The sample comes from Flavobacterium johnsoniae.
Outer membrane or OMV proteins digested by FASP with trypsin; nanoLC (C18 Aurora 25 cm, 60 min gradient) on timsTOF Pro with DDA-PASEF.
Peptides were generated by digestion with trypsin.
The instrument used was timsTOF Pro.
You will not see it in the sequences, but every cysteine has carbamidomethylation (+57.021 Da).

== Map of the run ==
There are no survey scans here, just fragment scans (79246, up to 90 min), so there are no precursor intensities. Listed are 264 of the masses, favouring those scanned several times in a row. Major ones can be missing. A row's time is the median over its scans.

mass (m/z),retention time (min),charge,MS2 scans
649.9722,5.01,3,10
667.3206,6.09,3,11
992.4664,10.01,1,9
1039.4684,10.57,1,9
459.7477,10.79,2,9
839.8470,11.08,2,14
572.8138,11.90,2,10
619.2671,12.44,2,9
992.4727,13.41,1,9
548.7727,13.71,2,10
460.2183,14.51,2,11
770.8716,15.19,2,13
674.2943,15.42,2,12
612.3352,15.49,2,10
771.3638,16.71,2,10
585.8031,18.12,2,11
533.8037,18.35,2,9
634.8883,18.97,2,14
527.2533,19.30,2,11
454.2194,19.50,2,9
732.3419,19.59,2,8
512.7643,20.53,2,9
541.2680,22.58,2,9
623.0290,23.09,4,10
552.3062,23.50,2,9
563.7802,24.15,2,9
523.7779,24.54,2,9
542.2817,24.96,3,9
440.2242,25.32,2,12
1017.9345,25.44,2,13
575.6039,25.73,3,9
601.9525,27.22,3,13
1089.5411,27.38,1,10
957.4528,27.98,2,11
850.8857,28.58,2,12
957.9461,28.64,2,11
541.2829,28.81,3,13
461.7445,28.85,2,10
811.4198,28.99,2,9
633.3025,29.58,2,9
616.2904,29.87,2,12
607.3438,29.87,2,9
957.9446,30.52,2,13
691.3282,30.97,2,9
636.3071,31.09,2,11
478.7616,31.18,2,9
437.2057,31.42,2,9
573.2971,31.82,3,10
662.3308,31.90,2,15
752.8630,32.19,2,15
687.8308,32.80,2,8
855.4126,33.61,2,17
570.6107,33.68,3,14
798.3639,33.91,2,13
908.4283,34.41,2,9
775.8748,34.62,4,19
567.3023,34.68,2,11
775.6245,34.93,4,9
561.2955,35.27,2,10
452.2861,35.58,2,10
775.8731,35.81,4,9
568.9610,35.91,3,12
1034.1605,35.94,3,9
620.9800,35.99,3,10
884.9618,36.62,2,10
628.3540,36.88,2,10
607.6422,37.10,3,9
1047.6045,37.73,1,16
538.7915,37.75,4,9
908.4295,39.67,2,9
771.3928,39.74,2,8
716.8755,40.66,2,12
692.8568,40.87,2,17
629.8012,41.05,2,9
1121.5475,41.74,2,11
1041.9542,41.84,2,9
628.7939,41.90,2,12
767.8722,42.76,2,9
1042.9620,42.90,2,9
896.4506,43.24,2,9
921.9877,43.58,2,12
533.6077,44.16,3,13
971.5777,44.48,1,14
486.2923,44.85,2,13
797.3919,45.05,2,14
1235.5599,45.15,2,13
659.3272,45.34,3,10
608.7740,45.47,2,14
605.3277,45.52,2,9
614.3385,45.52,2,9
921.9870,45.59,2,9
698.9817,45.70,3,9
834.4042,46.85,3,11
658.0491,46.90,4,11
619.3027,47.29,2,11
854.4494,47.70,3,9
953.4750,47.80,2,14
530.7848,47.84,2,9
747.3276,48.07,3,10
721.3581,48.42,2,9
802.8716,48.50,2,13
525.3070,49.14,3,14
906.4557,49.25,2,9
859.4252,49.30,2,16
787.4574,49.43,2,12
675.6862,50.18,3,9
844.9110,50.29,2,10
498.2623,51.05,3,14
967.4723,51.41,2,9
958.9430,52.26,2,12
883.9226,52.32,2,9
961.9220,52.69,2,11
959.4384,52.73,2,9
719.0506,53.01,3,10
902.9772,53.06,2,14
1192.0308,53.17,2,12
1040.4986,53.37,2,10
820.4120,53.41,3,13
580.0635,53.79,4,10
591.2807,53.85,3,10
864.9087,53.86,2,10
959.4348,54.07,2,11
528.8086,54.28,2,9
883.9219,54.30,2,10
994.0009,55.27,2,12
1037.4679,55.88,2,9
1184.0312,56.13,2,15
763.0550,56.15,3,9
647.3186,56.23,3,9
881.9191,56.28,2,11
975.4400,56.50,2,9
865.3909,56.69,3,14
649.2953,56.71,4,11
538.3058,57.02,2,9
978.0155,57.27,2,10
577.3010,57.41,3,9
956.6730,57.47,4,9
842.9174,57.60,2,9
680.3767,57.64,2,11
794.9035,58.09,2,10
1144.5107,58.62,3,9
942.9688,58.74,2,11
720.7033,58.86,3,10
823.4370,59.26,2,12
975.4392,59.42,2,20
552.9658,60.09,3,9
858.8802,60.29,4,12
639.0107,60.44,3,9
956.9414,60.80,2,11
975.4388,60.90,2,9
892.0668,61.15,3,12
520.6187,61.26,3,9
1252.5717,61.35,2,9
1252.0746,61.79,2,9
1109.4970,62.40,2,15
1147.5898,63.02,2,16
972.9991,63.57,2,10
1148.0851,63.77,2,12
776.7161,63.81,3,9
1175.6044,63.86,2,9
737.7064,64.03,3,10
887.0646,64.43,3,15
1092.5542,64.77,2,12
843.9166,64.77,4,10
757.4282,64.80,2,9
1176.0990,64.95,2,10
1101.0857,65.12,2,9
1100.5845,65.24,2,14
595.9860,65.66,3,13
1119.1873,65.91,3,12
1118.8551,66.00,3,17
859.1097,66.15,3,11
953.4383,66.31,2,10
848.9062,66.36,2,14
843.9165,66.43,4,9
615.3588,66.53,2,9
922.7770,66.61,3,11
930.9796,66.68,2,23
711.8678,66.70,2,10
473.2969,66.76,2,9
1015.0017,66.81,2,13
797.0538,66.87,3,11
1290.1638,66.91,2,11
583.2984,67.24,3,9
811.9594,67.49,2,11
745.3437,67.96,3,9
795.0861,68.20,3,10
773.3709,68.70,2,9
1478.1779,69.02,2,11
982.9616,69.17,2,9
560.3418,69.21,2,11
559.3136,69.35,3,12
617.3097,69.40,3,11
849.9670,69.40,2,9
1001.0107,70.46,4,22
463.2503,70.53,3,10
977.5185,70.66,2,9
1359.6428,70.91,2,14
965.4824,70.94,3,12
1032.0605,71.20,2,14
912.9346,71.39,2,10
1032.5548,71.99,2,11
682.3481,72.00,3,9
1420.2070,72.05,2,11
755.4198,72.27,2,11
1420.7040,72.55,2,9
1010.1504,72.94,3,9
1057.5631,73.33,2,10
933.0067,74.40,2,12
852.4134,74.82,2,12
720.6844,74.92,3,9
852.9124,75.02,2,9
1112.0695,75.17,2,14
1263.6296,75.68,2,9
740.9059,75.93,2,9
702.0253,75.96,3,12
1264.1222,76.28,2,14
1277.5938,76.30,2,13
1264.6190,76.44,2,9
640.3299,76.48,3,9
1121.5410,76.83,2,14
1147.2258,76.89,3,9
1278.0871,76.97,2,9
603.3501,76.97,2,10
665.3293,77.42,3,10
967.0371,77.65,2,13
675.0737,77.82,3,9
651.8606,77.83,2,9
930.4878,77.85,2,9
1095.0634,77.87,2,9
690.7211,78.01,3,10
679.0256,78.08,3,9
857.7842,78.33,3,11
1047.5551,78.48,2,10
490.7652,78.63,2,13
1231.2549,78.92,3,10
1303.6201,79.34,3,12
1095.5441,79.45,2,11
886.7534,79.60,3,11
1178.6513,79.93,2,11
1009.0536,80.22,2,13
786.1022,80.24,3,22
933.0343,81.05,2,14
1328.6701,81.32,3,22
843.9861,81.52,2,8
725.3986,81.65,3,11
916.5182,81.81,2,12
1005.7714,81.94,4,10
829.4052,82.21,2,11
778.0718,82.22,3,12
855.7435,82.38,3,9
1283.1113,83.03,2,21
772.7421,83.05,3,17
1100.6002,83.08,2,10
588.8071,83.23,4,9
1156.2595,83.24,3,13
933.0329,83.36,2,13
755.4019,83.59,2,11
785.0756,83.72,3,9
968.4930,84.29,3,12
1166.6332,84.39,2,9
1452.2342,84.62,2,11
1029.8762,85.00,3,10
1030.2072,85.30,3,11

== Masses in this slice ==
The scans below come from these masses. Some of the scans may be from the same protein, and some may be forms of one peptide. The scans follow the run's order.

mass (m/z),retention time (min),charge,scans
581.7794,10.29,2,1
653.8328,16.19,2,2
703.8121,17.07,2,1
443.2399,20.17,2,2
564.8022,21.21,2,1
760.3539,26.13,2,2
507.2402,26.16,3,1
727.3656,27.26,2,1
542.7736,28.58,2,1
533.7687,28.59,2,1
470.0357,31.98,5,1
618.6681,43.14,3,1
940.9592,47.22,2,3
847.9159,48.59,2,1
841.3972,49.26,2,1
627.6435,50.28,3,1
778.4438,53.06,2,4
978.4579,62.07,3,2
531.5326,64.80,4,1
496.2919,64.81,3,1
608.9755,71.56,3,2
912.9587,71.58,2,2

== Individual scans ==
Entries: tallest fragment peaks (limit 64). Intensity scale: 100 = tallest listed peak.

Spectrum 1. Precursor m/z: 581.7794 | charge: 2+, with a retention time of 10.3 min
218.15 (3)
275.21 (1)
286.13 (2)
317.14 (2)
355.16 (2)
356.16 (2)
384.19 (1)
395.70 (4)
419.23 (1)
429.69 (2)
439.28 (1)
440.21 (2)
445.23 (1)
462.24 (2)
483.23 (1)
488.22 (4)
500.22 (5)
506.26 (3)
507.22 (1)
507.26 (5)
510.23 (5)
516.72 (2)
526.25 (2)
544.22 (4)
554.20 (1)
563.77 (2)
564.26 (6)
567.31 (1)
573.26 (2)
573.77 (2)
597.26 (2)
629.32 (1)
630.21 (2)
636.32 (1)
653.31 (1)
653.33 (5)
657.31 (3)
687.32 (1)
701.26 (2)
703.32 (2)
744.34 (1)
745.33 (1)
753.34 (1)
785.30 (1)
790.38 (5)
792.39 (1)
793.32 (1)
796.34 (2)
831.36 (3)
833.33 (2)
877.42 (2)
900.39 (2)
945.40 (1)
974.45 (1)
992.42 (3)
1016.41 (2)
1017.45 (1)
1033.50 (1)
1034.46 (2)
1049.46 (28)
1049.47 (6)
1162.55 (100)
Leading candidate: IGDSHFSSNAK, 0.99
Source protein: GTP cyclohydrolase 1 (folE, A5FHM7)
Ion assignments: 218.15 [y2], 286.13 [b3], 355.16 [b4-H2O], 395.70 [y7++], 419.23 [y4], 488.22 [y9-NH3++], 500.22 [b10-NH3++], 506.26 [y5], 510.23 [b5], 516.72 [y10-NH3++], 573.26 [p-NH3++], 653.33 [y6], 657.31 [b6], 744.34 [b7], 790.38 [y7], 831.36 [b8], 877.42 [y8], 945.40 [b9], 974.45 [y9-H2O], 992.42 [y9], 1049.46 [y10], 1162.55 [p]

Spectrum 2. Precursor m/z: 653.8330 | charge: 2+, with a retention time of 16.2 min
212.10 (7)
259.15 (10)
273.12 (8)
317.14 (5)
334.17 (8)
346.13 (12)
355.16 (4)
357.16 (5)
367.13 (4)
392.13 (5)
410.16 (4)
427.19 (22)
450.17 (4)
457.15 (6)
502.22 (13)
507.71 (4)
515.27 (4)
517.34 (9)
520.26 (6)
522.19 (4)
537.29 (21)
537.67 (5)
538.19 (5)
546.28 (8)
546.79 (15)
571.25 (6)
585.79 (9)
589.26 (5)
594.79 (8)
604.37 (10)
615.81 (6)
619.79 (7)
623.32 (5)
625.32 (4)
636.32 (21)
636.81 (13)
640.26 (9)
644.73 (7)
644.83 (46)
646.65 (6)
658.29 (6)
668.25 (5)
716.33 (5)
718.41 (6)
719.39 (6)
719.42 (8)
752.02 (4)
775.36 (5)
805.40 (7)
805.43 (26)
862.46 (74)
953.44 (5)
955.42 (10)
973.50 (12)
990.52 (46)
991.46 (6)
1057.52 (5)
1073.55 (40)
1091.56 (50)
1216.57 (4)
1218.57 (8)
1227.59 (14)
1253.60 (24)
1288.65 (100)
Leading candidate: TNTQGSNSSIGLK, 0.99
Source protein: SusC-like TonB-dependent receptor (Fjoh_1314, A5FKB8)
Ion assignments: 273.12 [QGS internal], 317.14 [b3], 346.13 [GSNS internal], 427.19 [b4-H2O], 502.22 [b5], 517.34 [y5], 537.29 [y11-H2O++], 546.28 [y11++], 571.25 [b6-H2O], 589.26 [b6], 594.79 [y12-NH3++], 604.37 [y6], 644.83 [p-H2O++], 718.41 [y7], 805.43 [y8], 862.46 [y9], 973.50 [y10-NH3], 990.52 [y10], 1073.55 [y11-H2O], 1091.56 [y11]

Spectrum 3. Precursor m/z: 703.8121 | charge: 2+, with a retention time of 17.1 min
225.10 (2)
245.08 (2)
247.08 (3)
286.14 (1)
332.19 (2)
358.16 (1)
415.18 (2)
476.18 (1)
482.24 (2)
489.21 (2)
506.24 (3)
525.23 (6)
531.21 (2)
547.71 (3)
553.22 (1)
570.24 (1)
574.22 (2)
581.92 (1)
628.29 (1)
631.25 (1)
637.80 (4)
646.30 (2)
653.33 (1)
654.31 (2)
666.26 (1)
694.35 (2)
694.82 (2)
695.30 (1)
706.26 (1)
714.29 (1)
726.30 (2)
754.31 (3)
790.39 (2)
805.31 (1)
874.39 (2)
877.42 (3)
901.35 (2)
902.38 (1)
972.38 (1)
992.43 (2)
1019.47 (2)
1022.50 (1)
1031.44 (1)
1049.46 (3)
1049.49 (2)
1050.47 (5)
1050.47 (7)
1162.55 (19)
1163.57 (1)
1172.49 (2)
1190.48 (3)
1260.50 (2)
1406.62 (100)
Relative to scan 1, the neutral mass is about 244.07 Da heavier. Recurring here: that scan's y6, y7, y8, y9 and y10. Shifted by that mass: that scan's b5 to 754.31 (b7 here).
Leading candidate: DEIGDSHFSSNAK, 0.99
Source protein: GTP cyclohydrolase 1 (folE, A5FHM7)
Ion assignments: 245.08 [b2], 286.14 [IGD internal], 332.19 [y3], 358.16 [b3], 415.18 [b4], 525.23 [y10++], 646.30 [y12++], 653.33 [y6], 694.82 [p-H2O++], 695.30 [p-NH3++], 726.30 [a7], 754.31 [b7], 790.39 [y7], 877.42 [y8], 992.43 [y9], 1031.44 [y10-H2O], 1049.46 [y10], 1162.55 [y11], 1260.50 [b12], 1406.62 [p]

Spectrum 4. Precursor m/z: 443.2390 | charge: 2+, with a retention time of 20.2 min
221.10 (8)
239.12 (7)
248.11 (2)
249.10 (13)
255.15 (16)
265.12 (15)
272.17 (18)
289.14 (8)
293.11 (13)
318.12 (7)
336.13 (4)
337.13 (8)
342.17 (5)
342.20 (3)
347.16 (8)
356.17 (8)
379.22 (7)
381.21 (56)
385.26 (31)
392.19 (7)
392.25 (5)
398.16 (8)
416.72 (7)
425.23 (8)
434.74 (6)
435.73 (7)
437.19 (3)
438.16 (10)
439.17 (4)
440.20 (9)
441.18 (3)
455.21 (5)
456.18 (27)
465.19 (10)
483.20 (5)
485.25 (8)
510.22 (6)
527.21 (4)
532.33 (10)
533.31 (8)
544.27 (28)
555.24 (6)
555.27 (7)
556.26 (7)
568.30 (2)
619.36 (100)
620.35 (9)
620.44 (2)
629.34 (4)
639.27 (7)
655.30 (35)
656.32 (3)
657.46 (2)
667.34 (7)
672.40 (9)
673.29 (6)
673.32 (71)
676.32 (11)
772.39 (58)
Leading candidate: IVEYYAK, 0.98
Source protein: GTP cyclohydrolase 1 (folE, A5FHM7)
Ion assignments: 342.20 [b3], 381.21 [y3], 527.21 [EYYA internal], 544.27 [y4], 555.24 [VEYY internal], 655.30 [y5-H2O], 673.32 [y5], 772.39 [y6]

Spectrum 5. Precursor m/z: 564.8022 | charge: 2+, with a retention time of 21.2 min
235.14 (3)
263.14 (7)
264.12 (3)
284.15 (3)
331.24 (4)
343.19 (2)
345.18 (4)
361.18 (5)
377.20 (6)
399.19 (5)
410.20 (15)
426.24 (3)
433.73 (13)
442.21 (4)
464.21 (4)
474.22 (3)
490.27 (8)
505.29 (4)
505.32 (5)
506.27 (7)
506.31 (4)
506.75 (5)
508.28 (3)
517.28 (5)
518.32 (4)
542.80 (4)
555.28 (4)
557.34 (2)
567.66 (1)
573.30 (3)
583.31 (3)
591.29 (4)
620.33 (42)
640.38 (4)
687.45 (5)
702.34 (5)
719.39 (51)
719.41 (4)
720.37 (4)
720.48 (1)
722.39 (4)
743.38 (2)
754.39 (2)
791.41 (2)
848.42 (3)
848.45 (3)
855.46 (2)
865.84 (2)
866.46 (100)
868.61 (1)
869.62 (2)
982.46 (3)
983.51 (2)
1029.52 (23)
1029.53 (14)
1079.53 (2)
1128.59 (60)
Leading candidate: VYFVDKTEK, 0.99
Source protein: DEAD-box ATP-dependent RNA helicase RhpA (Fjoh_4573, A5FB52)
Ion assignments: 235.14 [a2], 263.14 [b2], 345.18 [DKT internal], 377.20 [y3], 410.20 [b3], 433.73 [y7++], 490.27 [FVDK internal], 505.29 [y4], 506.27 [y8-H2O++], 506.75 [y8-NH3++], 620.33 [y5], 719.39 [y6], 848.45 [y7-H2O], 866.46 [y7], 1029.52 [y8], 1128.59 [p]

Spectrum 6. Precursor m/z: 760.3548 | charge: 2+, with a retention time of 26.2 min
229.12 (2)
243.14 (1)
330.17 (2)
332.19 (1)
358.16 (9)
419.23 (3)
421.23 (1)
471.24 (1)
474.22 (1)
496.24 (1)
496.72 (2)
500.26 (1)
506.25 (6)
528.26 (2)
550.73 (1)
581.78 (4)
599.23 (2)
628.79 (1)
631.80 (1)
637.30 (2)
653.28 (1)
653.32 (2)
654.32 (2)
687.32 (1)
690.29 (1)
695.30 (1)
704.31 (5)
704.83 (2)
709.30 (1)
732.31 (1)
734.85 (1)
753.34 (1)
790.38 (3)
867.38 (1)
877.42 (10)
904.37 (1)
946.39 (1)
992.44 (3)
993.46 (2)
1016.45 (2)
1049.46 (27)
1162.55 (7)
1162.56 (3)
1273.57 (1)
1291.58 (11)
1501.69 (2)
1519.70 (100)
Relative to scan 3, this peptide measures about 113.09 Da heavier. Recurring here: that scan's y3, y6, y7, y8, y9, y10 and y11. Shifted by that mass, divided by the ion's charge: that scan's b2 to 358.16 (b3 here), b3 to 471.24 (b4 here), b4 to 528.26 (b5 here), b7 to 867.38 (b8 here), y10++ to 581.78 (y11++ here).
Leading candidate: LDEIGDSHFSSNAK, 0.99
Source protein: GTP cyclohydrolase 1 (folE, A5FHM7)
Ion assignments: 229.12 [b2], 330.17 [a3], 332.19 [y3], 358.16 [b3], 419.23 [y4], 471.24 [b4], 496.72 [y9++], 506.25 [y5], 528.26 [b5], 581.78 [y11++], 637.30 [y12-H2O++], 653.32 [y6], 695.30 [y13-NH3++], 790.38 [y7], 867.38 [b8], 877.42 [y8], 992.44 [y9], 1049.46 [y10], 1162.55 [y11], 1273.57 [y12-H2O], 1291.58 [y12], 1519.70 [p]

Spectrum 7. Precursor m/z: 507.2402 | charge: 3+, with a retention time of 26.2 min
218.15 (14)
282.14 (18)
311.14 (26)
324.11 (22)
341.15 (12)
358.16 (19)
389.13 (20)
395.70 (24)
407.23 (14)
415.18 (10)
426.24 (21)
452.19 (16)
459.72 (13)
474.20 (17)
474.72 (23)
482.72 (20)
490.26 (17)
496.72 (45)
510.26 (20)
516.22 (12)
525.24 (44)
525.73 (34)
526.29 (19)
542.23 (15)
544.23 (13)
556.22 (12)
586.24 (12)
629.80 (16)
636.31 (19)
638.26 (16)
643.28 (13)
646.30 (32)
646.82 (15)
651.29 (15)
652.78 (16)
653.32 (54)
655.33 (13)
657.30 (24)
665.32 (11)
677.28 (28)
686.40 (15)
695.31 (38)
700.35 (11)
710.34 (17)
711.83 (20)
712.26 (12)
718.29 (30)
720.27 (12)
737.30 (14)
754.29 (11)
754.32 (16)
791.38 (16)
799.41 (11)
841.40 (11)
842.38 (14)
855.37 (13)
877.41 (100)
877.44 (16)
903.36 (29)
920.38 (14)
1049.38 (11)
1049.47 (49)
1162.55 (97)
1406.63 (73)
The same neutral mass as scan 6, in a different charge state and at about the same time. The peaks in common include that scan's b3, y6, y8, y9++, y10 and y11.
Leading candidate: LDEIGDSHFSSNAK, 0.99
Source protein: GTP cyclohydrolase 1 (folE, A5FHM7)
Ion assignments: 218.15 [y2], 358.16 [b3], 395.70 [y7++], 415.18 [DEIG internal], 496.72 [y9++], 510.26 [b5-H2O], 516.22 [y10-H2O++], 525.24 [y10++], 643.28 [b12-NH3++], 646.30 [y12++], 653.32 [y6], 695.31 [y13-NH3++], 877.41 [y8], 1049.47 [y10], 1162.55 [y11], 1406.63 [y13]

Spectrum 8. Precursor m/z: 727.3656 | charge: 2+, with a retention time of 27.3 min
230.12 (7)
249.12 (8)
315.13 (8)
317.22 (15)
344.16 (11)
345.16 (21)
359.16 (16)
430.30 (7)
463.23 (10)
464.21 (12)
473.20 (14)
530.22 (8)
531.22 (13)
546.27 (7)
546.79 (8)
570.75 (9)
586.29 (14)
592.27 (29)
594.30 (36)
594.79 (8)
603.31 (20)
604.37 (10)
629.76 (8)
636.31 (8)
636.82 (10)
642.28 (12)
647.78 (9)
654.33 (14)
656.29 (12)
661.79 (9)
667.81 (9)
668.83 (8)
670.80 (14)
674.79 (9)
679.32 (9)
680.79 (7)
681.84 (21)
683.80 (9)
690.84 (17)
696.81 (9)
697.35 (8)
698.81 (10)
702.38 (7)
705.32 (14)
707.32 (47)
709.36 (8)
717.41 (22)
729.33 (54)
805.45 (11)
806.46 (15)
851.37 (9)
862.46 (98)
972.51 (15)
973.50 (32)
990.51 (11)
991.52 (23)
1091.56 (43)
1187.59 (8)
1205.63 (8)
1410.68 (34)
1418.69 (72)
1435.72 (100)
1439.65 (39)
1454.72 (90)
Against scan 2, this peptide measures about 147.07 Da heavier. Shared peaks include scan 2's y6, y8, y9, y10 and y11. Shifted by that mass: that scan's b3 to 464.21 (b4 here).
Leading candidate: FTNTQGSNSSIGLK, 0.99
Source protein: SusC-like TonB-dependent receptor (Fjoh_1314, A5FKB8)
Ion assignments: 249.12 [b2], 317.22 [y3], 344.16 [NTQ internal], 345.16 [b3-H2O], 430.30 [y4], 464.21 [b4], 592.27 [b5], 594.30 [y12-H2O++], 594.79 [y12-NH3++], 603.31 [y12++], 604.37 [y6], 805.45 [y8], 862.46 [y9], 972.51 [y10-H2O], 973.50 [y10-NH3], 990.51 [y10], 1091.56 [y11], 1187.59 [y12-H2O]

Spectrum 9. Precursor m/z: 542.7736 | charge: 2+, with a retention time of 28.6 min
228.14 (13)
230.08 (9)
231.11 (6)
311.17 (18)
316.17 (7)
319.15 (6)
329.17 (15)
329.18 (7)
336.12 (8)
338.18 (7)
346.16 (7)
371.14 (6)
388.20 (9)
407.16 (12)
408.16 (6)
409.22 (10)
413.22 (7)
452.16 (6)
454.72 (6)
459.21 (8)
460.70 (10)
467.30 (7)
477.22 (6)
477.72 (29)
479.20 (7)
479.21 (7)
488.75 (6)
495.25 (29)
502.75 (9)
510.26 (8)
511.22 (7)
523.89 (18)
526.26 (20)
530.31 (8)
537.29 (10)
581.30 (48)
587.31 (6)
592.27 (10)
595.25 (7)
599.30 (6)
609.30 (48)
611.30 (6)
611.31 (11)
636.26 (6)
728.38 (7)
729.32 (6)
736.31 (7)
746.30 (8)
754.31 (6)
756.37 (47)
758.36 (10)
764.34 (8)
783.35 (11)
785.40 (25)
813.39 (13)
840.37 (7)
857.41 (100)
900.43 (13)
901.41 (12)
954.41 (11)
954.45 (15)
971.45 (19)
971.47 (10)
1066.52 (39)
Leading candidate: LNTFNYNAK, 0.99
Source protein: SusC-like TonB-dependent receptor (Fjoh_1314, A5FKB8)
Ion assignments: 228.14 [b2], 311.17 [b3-H2O], 329.18 [b3], 459.21 [b4-NH3], 477.22 [y8-H2O++], 477.72 [y8-NH3++], 495.25 [y4], 592.27 [y5-NH3], 609.30 [y5], 756.37 [y6], 840.37 [y7-NH3], 857.41 [y7], 954.45 [y8-NH3], 971.45 [y8]
Probable second peptide in the scan: ADDGFATAYR (2+), giving 510.26 [y4], 581.30 [y5], 728.38 [y6], 785.40 [y7]

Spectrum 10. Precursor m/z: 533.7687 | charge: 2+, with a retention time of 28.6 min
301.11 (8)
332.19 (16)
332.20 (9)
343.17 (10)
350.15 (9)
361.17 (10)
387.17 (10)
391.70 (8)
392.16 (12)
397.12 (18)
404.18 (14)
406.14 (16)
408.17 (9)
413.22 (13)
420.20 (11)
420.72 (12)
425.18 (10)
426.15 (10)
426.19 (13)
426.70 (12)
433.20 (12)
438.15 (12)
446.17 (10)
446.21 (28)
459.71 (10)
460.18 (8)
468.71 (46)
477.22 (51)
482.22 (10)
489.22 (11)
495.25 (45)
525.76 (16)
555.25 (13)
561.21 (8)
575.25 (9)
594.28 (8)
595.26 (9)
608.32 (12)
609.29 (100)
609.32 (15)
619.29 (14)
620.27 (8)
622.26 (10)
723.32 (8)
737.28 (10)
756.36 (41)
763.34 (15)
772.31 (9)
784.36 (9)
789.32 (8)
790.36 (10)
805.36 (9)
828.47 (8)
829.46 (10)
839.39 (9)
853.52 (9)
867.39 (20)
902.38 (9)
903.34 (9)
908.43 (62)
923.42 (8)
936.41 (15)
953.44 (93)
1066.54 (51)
Against scan 9, the neutral mass is about 18.01 Da lighter. Shared peaks include scan 9's y4, y5 and y6. Shifted by that mass: that scan's y7 to 839.39, y8 to 953.44.
Leading candidate: LNT[Dehydrated]FNYNAK, 0.90
Source protein: SusC-like TonB-dependent receptor (Fjoh_1314, A5FKB8)
Ion assignments: 332.20 [y3], 392.16 [NYN internal], 420.20 [y7++], 425.18 [FNY internal], 468.71 [y8-NH3++], 477.22 [y8++], 495.25 [y4], 555.25 [b5-NH3], 609.29 [y5], 756.36 [y6], 839.39 [y7], 936.41 [y8-NH3], 953.44 [y8]

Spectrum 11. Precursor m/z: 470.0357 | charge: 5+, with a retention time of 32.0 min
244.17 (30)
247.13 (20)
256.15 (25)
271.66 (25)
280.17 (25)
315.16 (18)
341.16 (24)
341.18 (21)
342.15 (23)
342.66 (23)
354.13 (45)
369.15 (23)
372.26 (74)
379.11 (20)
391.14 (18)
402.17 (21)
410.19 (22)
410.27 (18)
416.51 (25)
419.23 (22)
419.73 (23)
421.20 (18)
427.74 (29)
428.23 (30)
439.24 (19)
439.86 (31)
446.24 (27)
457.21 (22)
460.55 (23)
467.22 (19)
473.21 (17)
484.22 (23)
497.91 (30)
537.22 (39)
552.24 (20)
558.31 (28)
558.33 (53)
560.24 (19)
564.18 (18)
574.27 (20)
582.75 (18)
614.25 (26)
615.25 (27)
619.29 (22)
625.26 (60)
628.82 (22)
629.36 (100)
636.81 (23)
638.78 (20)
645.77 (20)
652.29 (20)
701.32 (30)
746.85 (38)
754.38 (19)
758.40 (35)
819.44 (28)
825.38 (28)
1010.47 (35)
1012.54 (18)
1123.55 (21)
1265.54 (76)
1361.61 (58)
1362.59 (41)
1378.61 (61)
Leading candidate: IITDHPYPWHSGSPEAGEKPK, 0.90
Source protein: DEAD-box ATP-dependent RNA helicase RhpA (Fjoh_4573, A5FB52)
Ion assignments: 244.17 [y2], 315.16 [GEK internal], 369.15 [HSGS internal], 372.26 [y3], 419.23 [y8-H2O++], 419.73 [y8-H2O++ isotope], 421.20 [PWH internal], 428.23 [y8++], 467.22 [ITDH internal], 497.91 [b13+++], 558.33 [y5], 629.36 [y6], 758.40 [y7], 1123.55 [b9]

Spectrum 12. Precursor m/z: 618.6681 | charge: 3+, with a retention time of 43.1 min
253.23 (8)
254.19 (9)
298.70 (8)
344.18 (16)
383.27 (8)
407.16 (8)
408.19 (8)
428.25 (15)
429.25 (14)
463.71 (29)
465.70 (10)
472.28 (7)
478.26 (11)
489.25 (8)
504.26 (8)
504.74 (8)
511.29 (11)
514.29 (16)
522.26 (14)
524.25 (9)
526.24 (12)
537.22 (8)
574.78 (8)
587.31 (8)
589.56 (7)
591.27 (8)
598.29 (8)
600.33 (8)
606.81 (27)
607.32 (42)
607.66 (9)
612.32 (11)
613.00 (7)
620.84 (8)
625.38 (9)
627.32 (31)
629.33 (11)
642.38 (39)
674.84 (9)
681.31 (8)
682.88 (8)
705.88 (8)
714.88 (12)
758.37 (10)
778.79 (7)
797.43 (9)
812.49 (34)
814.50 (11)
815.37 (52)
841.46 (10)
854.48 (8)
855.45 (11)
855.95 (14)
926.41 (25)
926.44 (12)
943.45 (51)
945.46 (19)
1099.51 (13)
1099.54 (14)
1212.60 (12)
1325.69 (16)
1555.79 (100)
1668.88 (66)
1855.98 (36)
Leading candidate: GKIETIIGVQGMHQTNK, 0.50; GKIETILGVQGMHQTNK, 0.50
I/L variants: identical fragment masses.
Source protein: SusC-like TonB-dependent receptor (Fjoh_1314, A5FKB8)
Ion assignments, taking the likeliest candidate: 344.18 [IET internal], 383.27 [IIGV internal], 408.19 [y7++], 428.25 [b4], 463.71 [y8-NH3++], 472.28 [KIET internal], 511.29 [b5-H2O], 598.29 [y11-NH3++], 606.81 [y11++], 613.00 [p-NH3+++], 627.32 [y5], 642.38 [b6], 682.88 [b13++], 758.37 [y6], 797.43 [b15++], 812.49 [b8], 815.37 [y7], 926.41 [y8-NH3], 943.45 [y8], 1099.54 [y10], 1212.60 [y11], 1325.69 [y12], 1555.79 [y14], 1668.88 [y15]

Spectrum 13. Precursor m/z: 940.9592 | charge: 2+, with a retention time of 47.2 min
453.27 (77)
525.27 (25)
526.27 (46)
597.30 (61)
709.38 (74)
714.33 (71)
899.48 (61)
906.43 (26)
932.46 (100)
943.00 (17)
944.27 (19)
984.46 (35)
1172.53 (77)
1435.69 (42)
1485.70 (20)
Leading candidate: APNLAELTSNGVHEGTN[Deamidated]R, 0.50
Source protein: SusC-like TonB-dependent receptor (Fjoh_1314, A5FKB8), if the peptide is right
Ion assignments: 525.27 [PNLAE internal], 709.38 [b7], 714.33 [y6], 932.46 [p-NH3++], 984.46 [y9], 1172.53 [y11], 1485.70 [y14]

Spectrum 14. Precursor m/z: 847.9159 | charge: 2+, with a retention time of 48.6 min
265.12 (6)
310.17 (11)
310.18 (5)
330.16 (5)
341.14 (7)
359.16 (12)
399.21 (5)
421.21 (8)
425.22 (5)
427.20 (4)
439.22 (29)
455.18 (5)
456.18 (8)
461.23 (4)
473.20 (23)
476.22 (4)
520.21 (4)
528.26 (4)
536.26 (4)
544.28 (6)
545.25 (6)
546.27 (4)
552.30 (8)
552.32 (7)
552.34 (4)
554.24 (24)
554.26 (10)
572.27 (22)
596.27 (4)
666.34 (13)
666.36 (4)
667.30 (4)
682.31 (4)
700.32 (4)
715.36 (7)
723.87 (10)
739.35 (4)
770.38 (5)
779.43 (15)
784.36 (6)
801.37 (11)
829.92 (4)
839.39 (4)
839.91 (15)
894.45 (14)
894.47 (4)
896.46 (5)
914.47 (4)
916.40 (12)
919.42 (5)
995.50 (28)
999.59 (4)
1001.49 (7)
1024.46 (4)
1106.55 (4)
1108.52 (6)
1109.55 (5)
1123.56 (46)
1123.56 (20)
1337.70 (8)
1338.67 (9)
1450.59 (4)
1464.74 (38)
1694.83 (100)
Leading candidate: TEQNVQTDLNLEYK, 0.99
Source protein: SusC-like TonB-dependent receptor (Fjoh_1314, A5FKB8)
Ion assignments: 310.18 [y2], 341.14 [b3-H2O], 359.16 [b3], 421.21 [y3-H2O], 439.22 [y3], 456.18 [b4-NH3], 473.20 [b4], 552.30 [y4], 554.26 [b5-H2O], 572.27 [b5], 666.34 [y5], 682.31 [b6-H2O], 700.32 [b6], 723.87 [y12-H2O++], 779.43 [y6], 784.36 [b7-NH3], 801.37 [b7], 839.39 [p-NH3++], 894.45 [y7], 916.40 [b8], 995.50 [y8], 1106.55 [y9-NH3], 1123.56 [y9], 1464.74 [y12], 1694.83 [p]

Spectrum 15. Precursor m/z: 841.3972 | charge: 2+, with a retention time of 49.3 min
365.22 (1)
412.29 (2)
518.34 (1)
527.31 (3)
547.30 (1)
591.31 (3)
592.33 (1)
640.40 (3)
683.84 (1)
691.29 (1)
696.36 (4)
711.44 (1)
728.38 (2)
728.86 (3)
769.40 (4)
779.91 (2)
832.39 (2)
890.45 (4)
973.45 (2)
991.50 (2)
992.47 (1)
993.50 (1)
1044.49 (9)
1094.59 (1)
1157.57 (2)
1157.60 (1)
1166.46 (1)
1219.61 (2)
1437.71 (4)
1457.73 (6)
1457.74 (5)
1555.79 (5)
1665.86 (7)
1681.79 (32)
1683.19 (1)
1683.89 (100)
Leading candidate: EDAFDITDEEKIEK, 0.90
Source protein: GTP cyclohydrolase 1 (folE, A5FHM7)
Ion assignments: 683.84 [y11++], 691.29 [b6], 832.39 [p-H2O++], 890.45 [y7], 991.50 [y8], 1219.61 [y10], 1437.71 [y12], 1681.79 [p]

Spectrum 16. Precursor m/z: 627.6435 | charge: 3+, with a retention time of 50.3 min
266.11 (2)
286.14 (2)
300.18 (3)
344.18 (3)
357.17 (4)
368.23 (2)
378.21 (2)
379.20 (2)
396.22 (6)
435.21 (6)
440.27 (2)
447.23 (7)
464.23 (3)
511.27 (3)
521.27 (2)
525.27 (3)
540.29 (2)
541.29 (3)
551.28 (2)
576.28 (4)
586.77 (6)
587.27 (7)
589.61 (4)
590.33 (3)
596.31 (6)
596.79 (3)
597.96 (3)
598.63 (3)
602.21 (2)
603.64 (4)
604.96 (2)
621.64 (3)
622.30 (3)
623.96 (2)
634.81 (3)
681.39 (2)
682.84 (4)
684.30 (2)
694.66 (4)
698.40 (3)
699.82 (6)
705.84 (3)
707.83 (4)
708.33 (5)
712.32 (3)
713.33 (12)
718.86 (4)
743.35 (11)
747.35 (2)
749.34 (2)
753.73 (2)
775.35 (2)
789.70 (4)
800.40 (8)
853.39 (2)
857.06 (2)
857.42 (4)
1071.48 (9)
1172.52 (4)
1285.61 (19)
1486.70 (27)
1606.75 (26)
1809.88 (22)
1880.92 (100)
Leading candidate: APNLAELTSN[Deamidated]GVHEGTNR, 0.95
Source protein: SusC-like TonB-dependent receptor (Fjoh_1314, A5FKB8)
Ion assignments: 266.11 [b3-NH3], 344.18 [ELT internal], 357.17 [y6++], 378.21 [b4-H2O], 379.20 [b4-NH3], 396.22 [b4], 435.21 [y8++], 447.23 [y4], 525.27 [PNLAE internal], 576.28 [y5], 586.77 [y11++], 587.27 [y11++ isotope], 596.31 [b6], 621.64 [p-H2O+++], 707.83 [y13++], 708.33 [y13++ isotope], 713.33 [y6], 743.35 [y14++], 1071.48 [y10], 1172.52 [y11], 1285.61 [y12], 1809.88 [y17]

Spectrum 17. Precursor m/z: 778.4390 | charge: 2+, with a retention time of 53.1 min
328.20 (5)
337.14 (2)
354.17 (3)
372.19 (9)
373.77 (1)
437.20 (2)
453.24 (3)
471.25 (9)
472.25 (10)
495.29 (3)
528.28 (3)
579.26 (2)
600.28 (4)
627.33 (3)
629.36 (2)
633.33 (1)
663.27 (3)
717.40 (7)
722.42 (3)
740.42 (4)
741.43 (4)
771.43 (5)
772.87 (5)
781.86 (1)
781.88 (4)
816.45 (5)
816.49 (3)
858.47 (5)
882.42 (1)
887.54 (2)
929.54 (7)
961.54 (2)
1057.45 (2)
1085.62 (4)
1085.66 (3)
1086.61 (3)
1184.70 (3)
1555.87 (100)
Leading candidate: NKEVGVLVATDIAAR, 0.90
Source protein: DEAD-box ATP-dependent RNA helicase RhpA (Fjoh_4573, A5FB52)
Ion assignments: 354.17 [b3-H2O], 372.19 [b3], 453.24 [b4-H2O], 471.25 [b4], 528.28 [b5], 627.33 [b6], 717.40 [y7], 722.42 [b7-H2O], 740.42 [b7], 816.45 [y8], 929.54 [y9], 1085.62 [y11], 1184.70 [y12], 1555.87 [p]

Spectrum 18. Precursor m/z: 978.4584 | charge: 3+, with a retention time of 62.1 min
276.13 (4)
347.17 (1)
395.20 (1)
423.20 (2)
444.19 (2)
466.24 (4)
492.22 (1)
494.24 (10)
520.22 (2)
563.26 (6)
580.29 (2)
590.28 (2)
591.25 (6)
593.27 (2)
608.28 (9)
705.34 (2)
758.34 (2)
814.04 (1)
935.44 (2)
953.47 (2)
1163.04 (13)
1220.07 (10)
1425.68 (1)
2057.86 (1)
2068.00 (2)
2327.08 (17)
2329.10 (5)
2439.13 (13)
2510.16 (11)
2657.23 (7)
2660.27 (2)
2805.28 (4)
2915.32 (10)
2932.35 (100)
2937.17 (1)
Leading candidate: no peptide assigned
Seems to contain ions of: GAFFANPCYTQIHPTCIPVSGDHQSK (3+), giving 423.20 [b4], 494.24 [b5], 608.28 [b6], 705.34 [b7], 758.34 [y7], 1425.68 [y13], 2068.00 [y18], 2439.13 [y21], 2510.16 [y22], 2657.23 [y23]

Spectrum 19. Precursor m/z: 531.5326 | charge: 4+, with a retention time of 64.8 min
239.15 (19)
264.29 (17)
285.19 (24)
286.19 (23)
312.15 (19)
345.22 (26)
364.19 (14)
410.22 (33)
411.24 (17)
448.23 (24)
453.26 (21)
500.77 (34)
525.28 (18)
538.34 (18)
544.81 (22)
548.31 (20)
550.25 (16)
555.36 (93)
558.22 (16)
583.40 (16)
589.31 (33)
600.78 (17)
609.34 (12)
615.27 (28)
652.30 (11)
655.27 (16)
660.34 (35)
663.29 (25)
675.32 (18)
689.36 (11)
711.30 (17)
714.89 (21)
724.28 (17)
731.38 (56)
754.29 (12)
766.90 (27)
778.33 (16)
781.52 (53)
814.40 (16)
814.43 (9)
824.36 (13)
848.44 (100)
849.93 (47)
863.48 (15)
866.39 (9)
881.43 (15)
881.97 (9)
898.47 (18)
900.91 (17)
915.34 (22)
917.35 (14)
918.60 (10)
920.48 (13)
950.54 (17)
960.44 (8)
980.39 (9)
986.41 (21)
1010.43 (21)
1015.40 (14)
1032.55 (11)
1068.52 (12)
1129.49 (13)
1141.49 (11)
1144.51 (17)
Leading candidate: NITVYSTCEHHLLPIIGR, 0.90
Source protein: GTP cyclohydrolase 1 (folE, A5FHM7)
Ion assignments: 312.15 [b3-NH3], 345.22 [y3], 364.19 [TVY internal], 538.34 [y5-NH3], 555.36 [y5], 660.34 [b6-H2O], 663.29 [b11-NH3++], 766.90 [y13++], 781.52 [y7], 848.44 [y14++], 881.43 [b15-NH3++], 918.60 [y8]

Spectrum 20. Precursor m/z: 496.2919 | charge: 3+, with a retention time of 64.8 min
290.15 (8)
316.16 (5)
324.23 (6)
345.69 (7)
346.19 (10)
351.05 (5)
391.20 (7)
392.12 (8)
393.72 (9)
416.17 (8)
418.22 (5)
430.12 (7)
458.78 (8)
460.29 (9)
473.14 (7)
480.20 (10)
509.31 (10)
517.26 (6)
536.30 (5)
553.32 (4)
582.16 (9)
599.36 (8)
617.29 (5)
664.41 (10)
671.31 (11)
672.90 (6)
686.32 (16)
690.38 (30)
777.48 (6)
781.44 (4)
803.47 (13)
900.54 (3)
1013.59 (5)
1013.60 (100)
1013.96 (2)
Leading candidate: AAFAIPIIHQLHR, 0.99
Source protein: DEAD-box ATP-dependent RNA helicase RhpA (Fjoh_4573, A5FB52)
Ion assignments: 290.15 [b3], 324.23 [IPI internal], 345.69 [y5++], 393.72 [y6-NH3++], 458.78 [y7++], 536.30 [y4-NH3], 553.32 [y4], 599.36 [y10++], 672.90 [y11++], 690.38 [y5], 803.47 [y6], 1013.60 [y8]

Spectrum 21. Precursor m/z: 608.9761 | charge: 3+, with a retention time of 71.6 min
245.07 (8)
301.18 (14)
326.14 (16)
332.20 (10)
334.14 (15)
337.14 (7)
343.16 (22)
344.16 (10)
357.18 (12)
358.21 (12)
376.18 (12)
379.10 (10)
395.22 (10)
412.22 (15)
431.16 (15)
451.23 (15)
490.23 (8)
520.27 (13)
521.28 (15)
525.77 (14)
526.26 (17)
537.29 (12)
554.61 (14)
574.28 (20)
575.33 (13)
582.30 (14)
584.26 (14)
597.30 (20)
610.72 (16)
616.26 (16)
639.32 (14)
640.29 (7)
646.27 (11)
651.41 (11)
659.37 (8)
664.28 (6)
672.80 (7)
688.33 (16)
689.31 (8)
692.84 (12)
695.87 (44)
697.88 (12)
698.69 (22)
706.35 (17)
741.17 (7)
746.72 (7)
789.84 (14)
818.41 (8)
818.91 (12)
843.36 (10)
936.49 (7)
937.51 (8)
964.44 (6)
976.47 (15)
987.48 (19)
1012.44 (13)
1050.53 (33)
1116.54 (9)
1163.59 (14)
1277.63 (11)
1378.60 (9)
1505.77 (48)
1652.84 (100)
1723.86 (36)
Leading candidate: TAFDINLNGN[Deamidated]NLFDKK, 0.35; TAFDINLNGNN[Deamidated]LFDKK, 0.35; TAFDINLN[Deamidated]GNNLFDKK, 0.20
The peaks do not settle the modification site.
Source protein: SusC-like TonB-dependent receptor (Fjoh_1314, A5FKB8)
Ion assignments, taking the likeliest candidate: 334.14 [AFD internal], 343.16 [DIN internal], 490.23 [FDIN internal], 520.27 [y4-NH3], 525.77 [y9++], 582.30 [y10++], 639.32 [y11++], 695.87 [y12++], 818.41 [y14-NH3++], 818.91 [y14-NH3++ isotope], 936.49 [y8], 1050.53 [y9], 1163.59 [y10], 1277.63 [y11], 1505.77 [y13], 1652.84 [y14], 1723.86 [y15]

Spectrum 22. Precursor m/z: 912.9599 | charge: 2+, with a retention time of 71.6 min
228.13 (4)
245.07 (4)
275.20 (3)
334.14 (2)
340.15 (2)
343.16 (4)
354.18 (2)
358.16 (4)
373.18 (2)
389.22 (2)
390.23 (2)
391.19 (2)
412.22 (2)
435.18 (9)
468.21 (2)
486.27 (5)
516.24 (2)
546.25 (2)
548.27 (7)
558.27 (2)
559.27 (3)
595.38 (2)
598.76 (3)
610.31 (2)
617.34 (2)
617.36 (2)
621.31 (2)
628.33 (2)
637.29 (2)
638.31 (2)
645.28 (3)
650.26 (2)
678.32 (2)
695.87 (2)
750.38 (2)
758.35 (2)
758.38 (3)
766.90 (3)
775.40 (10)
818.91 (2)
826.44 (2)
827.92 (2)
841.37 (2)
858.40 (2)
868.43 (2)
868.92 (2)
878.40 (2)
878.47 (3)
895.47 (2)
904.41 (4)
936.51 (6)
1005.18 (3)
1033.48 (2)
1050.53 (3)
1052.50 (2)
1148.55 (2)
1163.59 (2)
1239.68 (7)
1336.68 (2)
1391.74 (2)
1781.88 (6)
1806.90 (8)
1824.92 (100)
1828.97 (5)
Leading candidate: TAFDINLN[Deamidated]GNNLFDKK, 0.65
Source protein: SusC-like TonB-dependent receptor (Fjoh_1314, A5FKB8), if the peptide is right
Ion assignments: 275.20 [y2], 390.23 [y3], 435.18 [b4], 548.27 [b5], 645.28 [b6-NH3], 695.87 [y12++], 758.38 [b7-NH3], 775.40 [b7], 878.47 [y7], 1033.48 [y9-NH3], 1050.53 [y9], 1163.59 [y10], 1824.92 [p]

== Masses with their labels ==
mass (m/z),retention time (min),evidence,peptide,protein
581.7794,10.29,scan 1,IGDSHFSSNAK,folE
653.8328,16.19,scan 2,TNTQGSNSSIGLK,SusC-like TonB-dependent receptor (A5FKB8)
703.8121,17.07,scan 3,DEIGDSHFSSNAK,folE
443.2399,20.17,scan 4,IVEYYAK,folE
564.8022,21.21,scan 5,VYFVDKTEK,DEAD-box ATP-dependent RNA helicase RhpA (A5FB52)
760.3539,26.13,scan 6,LDEIGDSHFSSNAK,folE
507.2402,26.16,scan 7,LDEIGDSHFSSNAK,folE
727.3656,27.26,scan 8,FTNTQGSNSSIGLK,SusC-like TonB-dependent receptor (A5FKB8)
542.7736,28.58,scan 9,LNTFNYNAK,SusC-like TonB-dependent receptor (A5FKB8)
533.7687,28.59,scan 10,LNT[Dehydrated]FNYNAK,SusC-like TonB-dependent receptor (A5FKB8)
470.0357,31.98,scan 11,IITDHPYPWHSGSPEAGEKPK,DEAD-box ATP-dependent RNA helicase RhpA (A5FB52)
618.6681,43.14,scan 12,GKIETIIGVQGMHQTNK (I or L uncertain),SusC-like TonB-dependent receptor (A5FKB8)
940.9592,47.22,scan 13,APNLAELTSNGVHEGTN[Deamidated]R (uncertain),"SusC-like TonB-dependent receptor (A5FKB8), if the peptide is right"
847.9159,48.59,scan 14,TEQNVQTDLNLEYK,SusC-like TonB-dependent receptor (A5FKB8)
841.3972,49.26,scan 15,EDAFDITDEEKIEK,folE
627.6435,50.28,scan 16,APNLAELTSN[Deamidated]GVHEGTNR,SusC-like TonB-dependent receptor (A5FKB8)
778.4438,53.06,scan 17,NKEVGVLVATDIAAR,DEAD-box ATP-dependent RNA helicase RhpA (A5FB52)
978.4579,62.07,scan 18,not assigned,-
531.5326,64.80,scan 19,NITVYSTCEHHLLPIIGR,folE
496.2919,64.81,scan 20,AAFAIPIIHQLHR,DEAD-box ATP-dependent RNA helicase RhpA (A5FB52)
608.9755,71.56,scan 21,TAFDINLNGN[Deamidated]NLFDKK (site uncertain),SusC-like TonB-dependent receptor (A5FKB8)
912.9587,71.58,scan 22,TAFDINLN[Deamidated]GNNLFDKK (uncertain),"SusC-like TonB-dependent receptor (A5FKB8), if the peptide is right"

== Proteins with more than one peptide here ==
- Scans 1, 3, 4, 6, 7, 15 and 19: 6 peptides of GTP cyclohydrolase 1 (folE, A5FHM7). These scans cover residues 8-21, 26-39, 104-121 and 141-147 of its 223 residues.
- Scans 2, 8, 9, 10, 12, 14, 16 and 21: 7 peptides of SusC-like TonB-dependent receptor (Fjoh_1314, A5FKB8). These scans cover residues 242-255, 384-392, 399-415, 507-524, 534-547 and 692-707 of its 735 residues. Scans 13 and 22 may belong here too.
- Scans 5, 11, 17 and 20: 4 peptides of DEAD-box ATP-dependent RNA helicase RhpA (Fjoh_4573, A5FB52). These scans cover residues 53-65, 224-232, 293-307 and 370-390 of its 415 residues.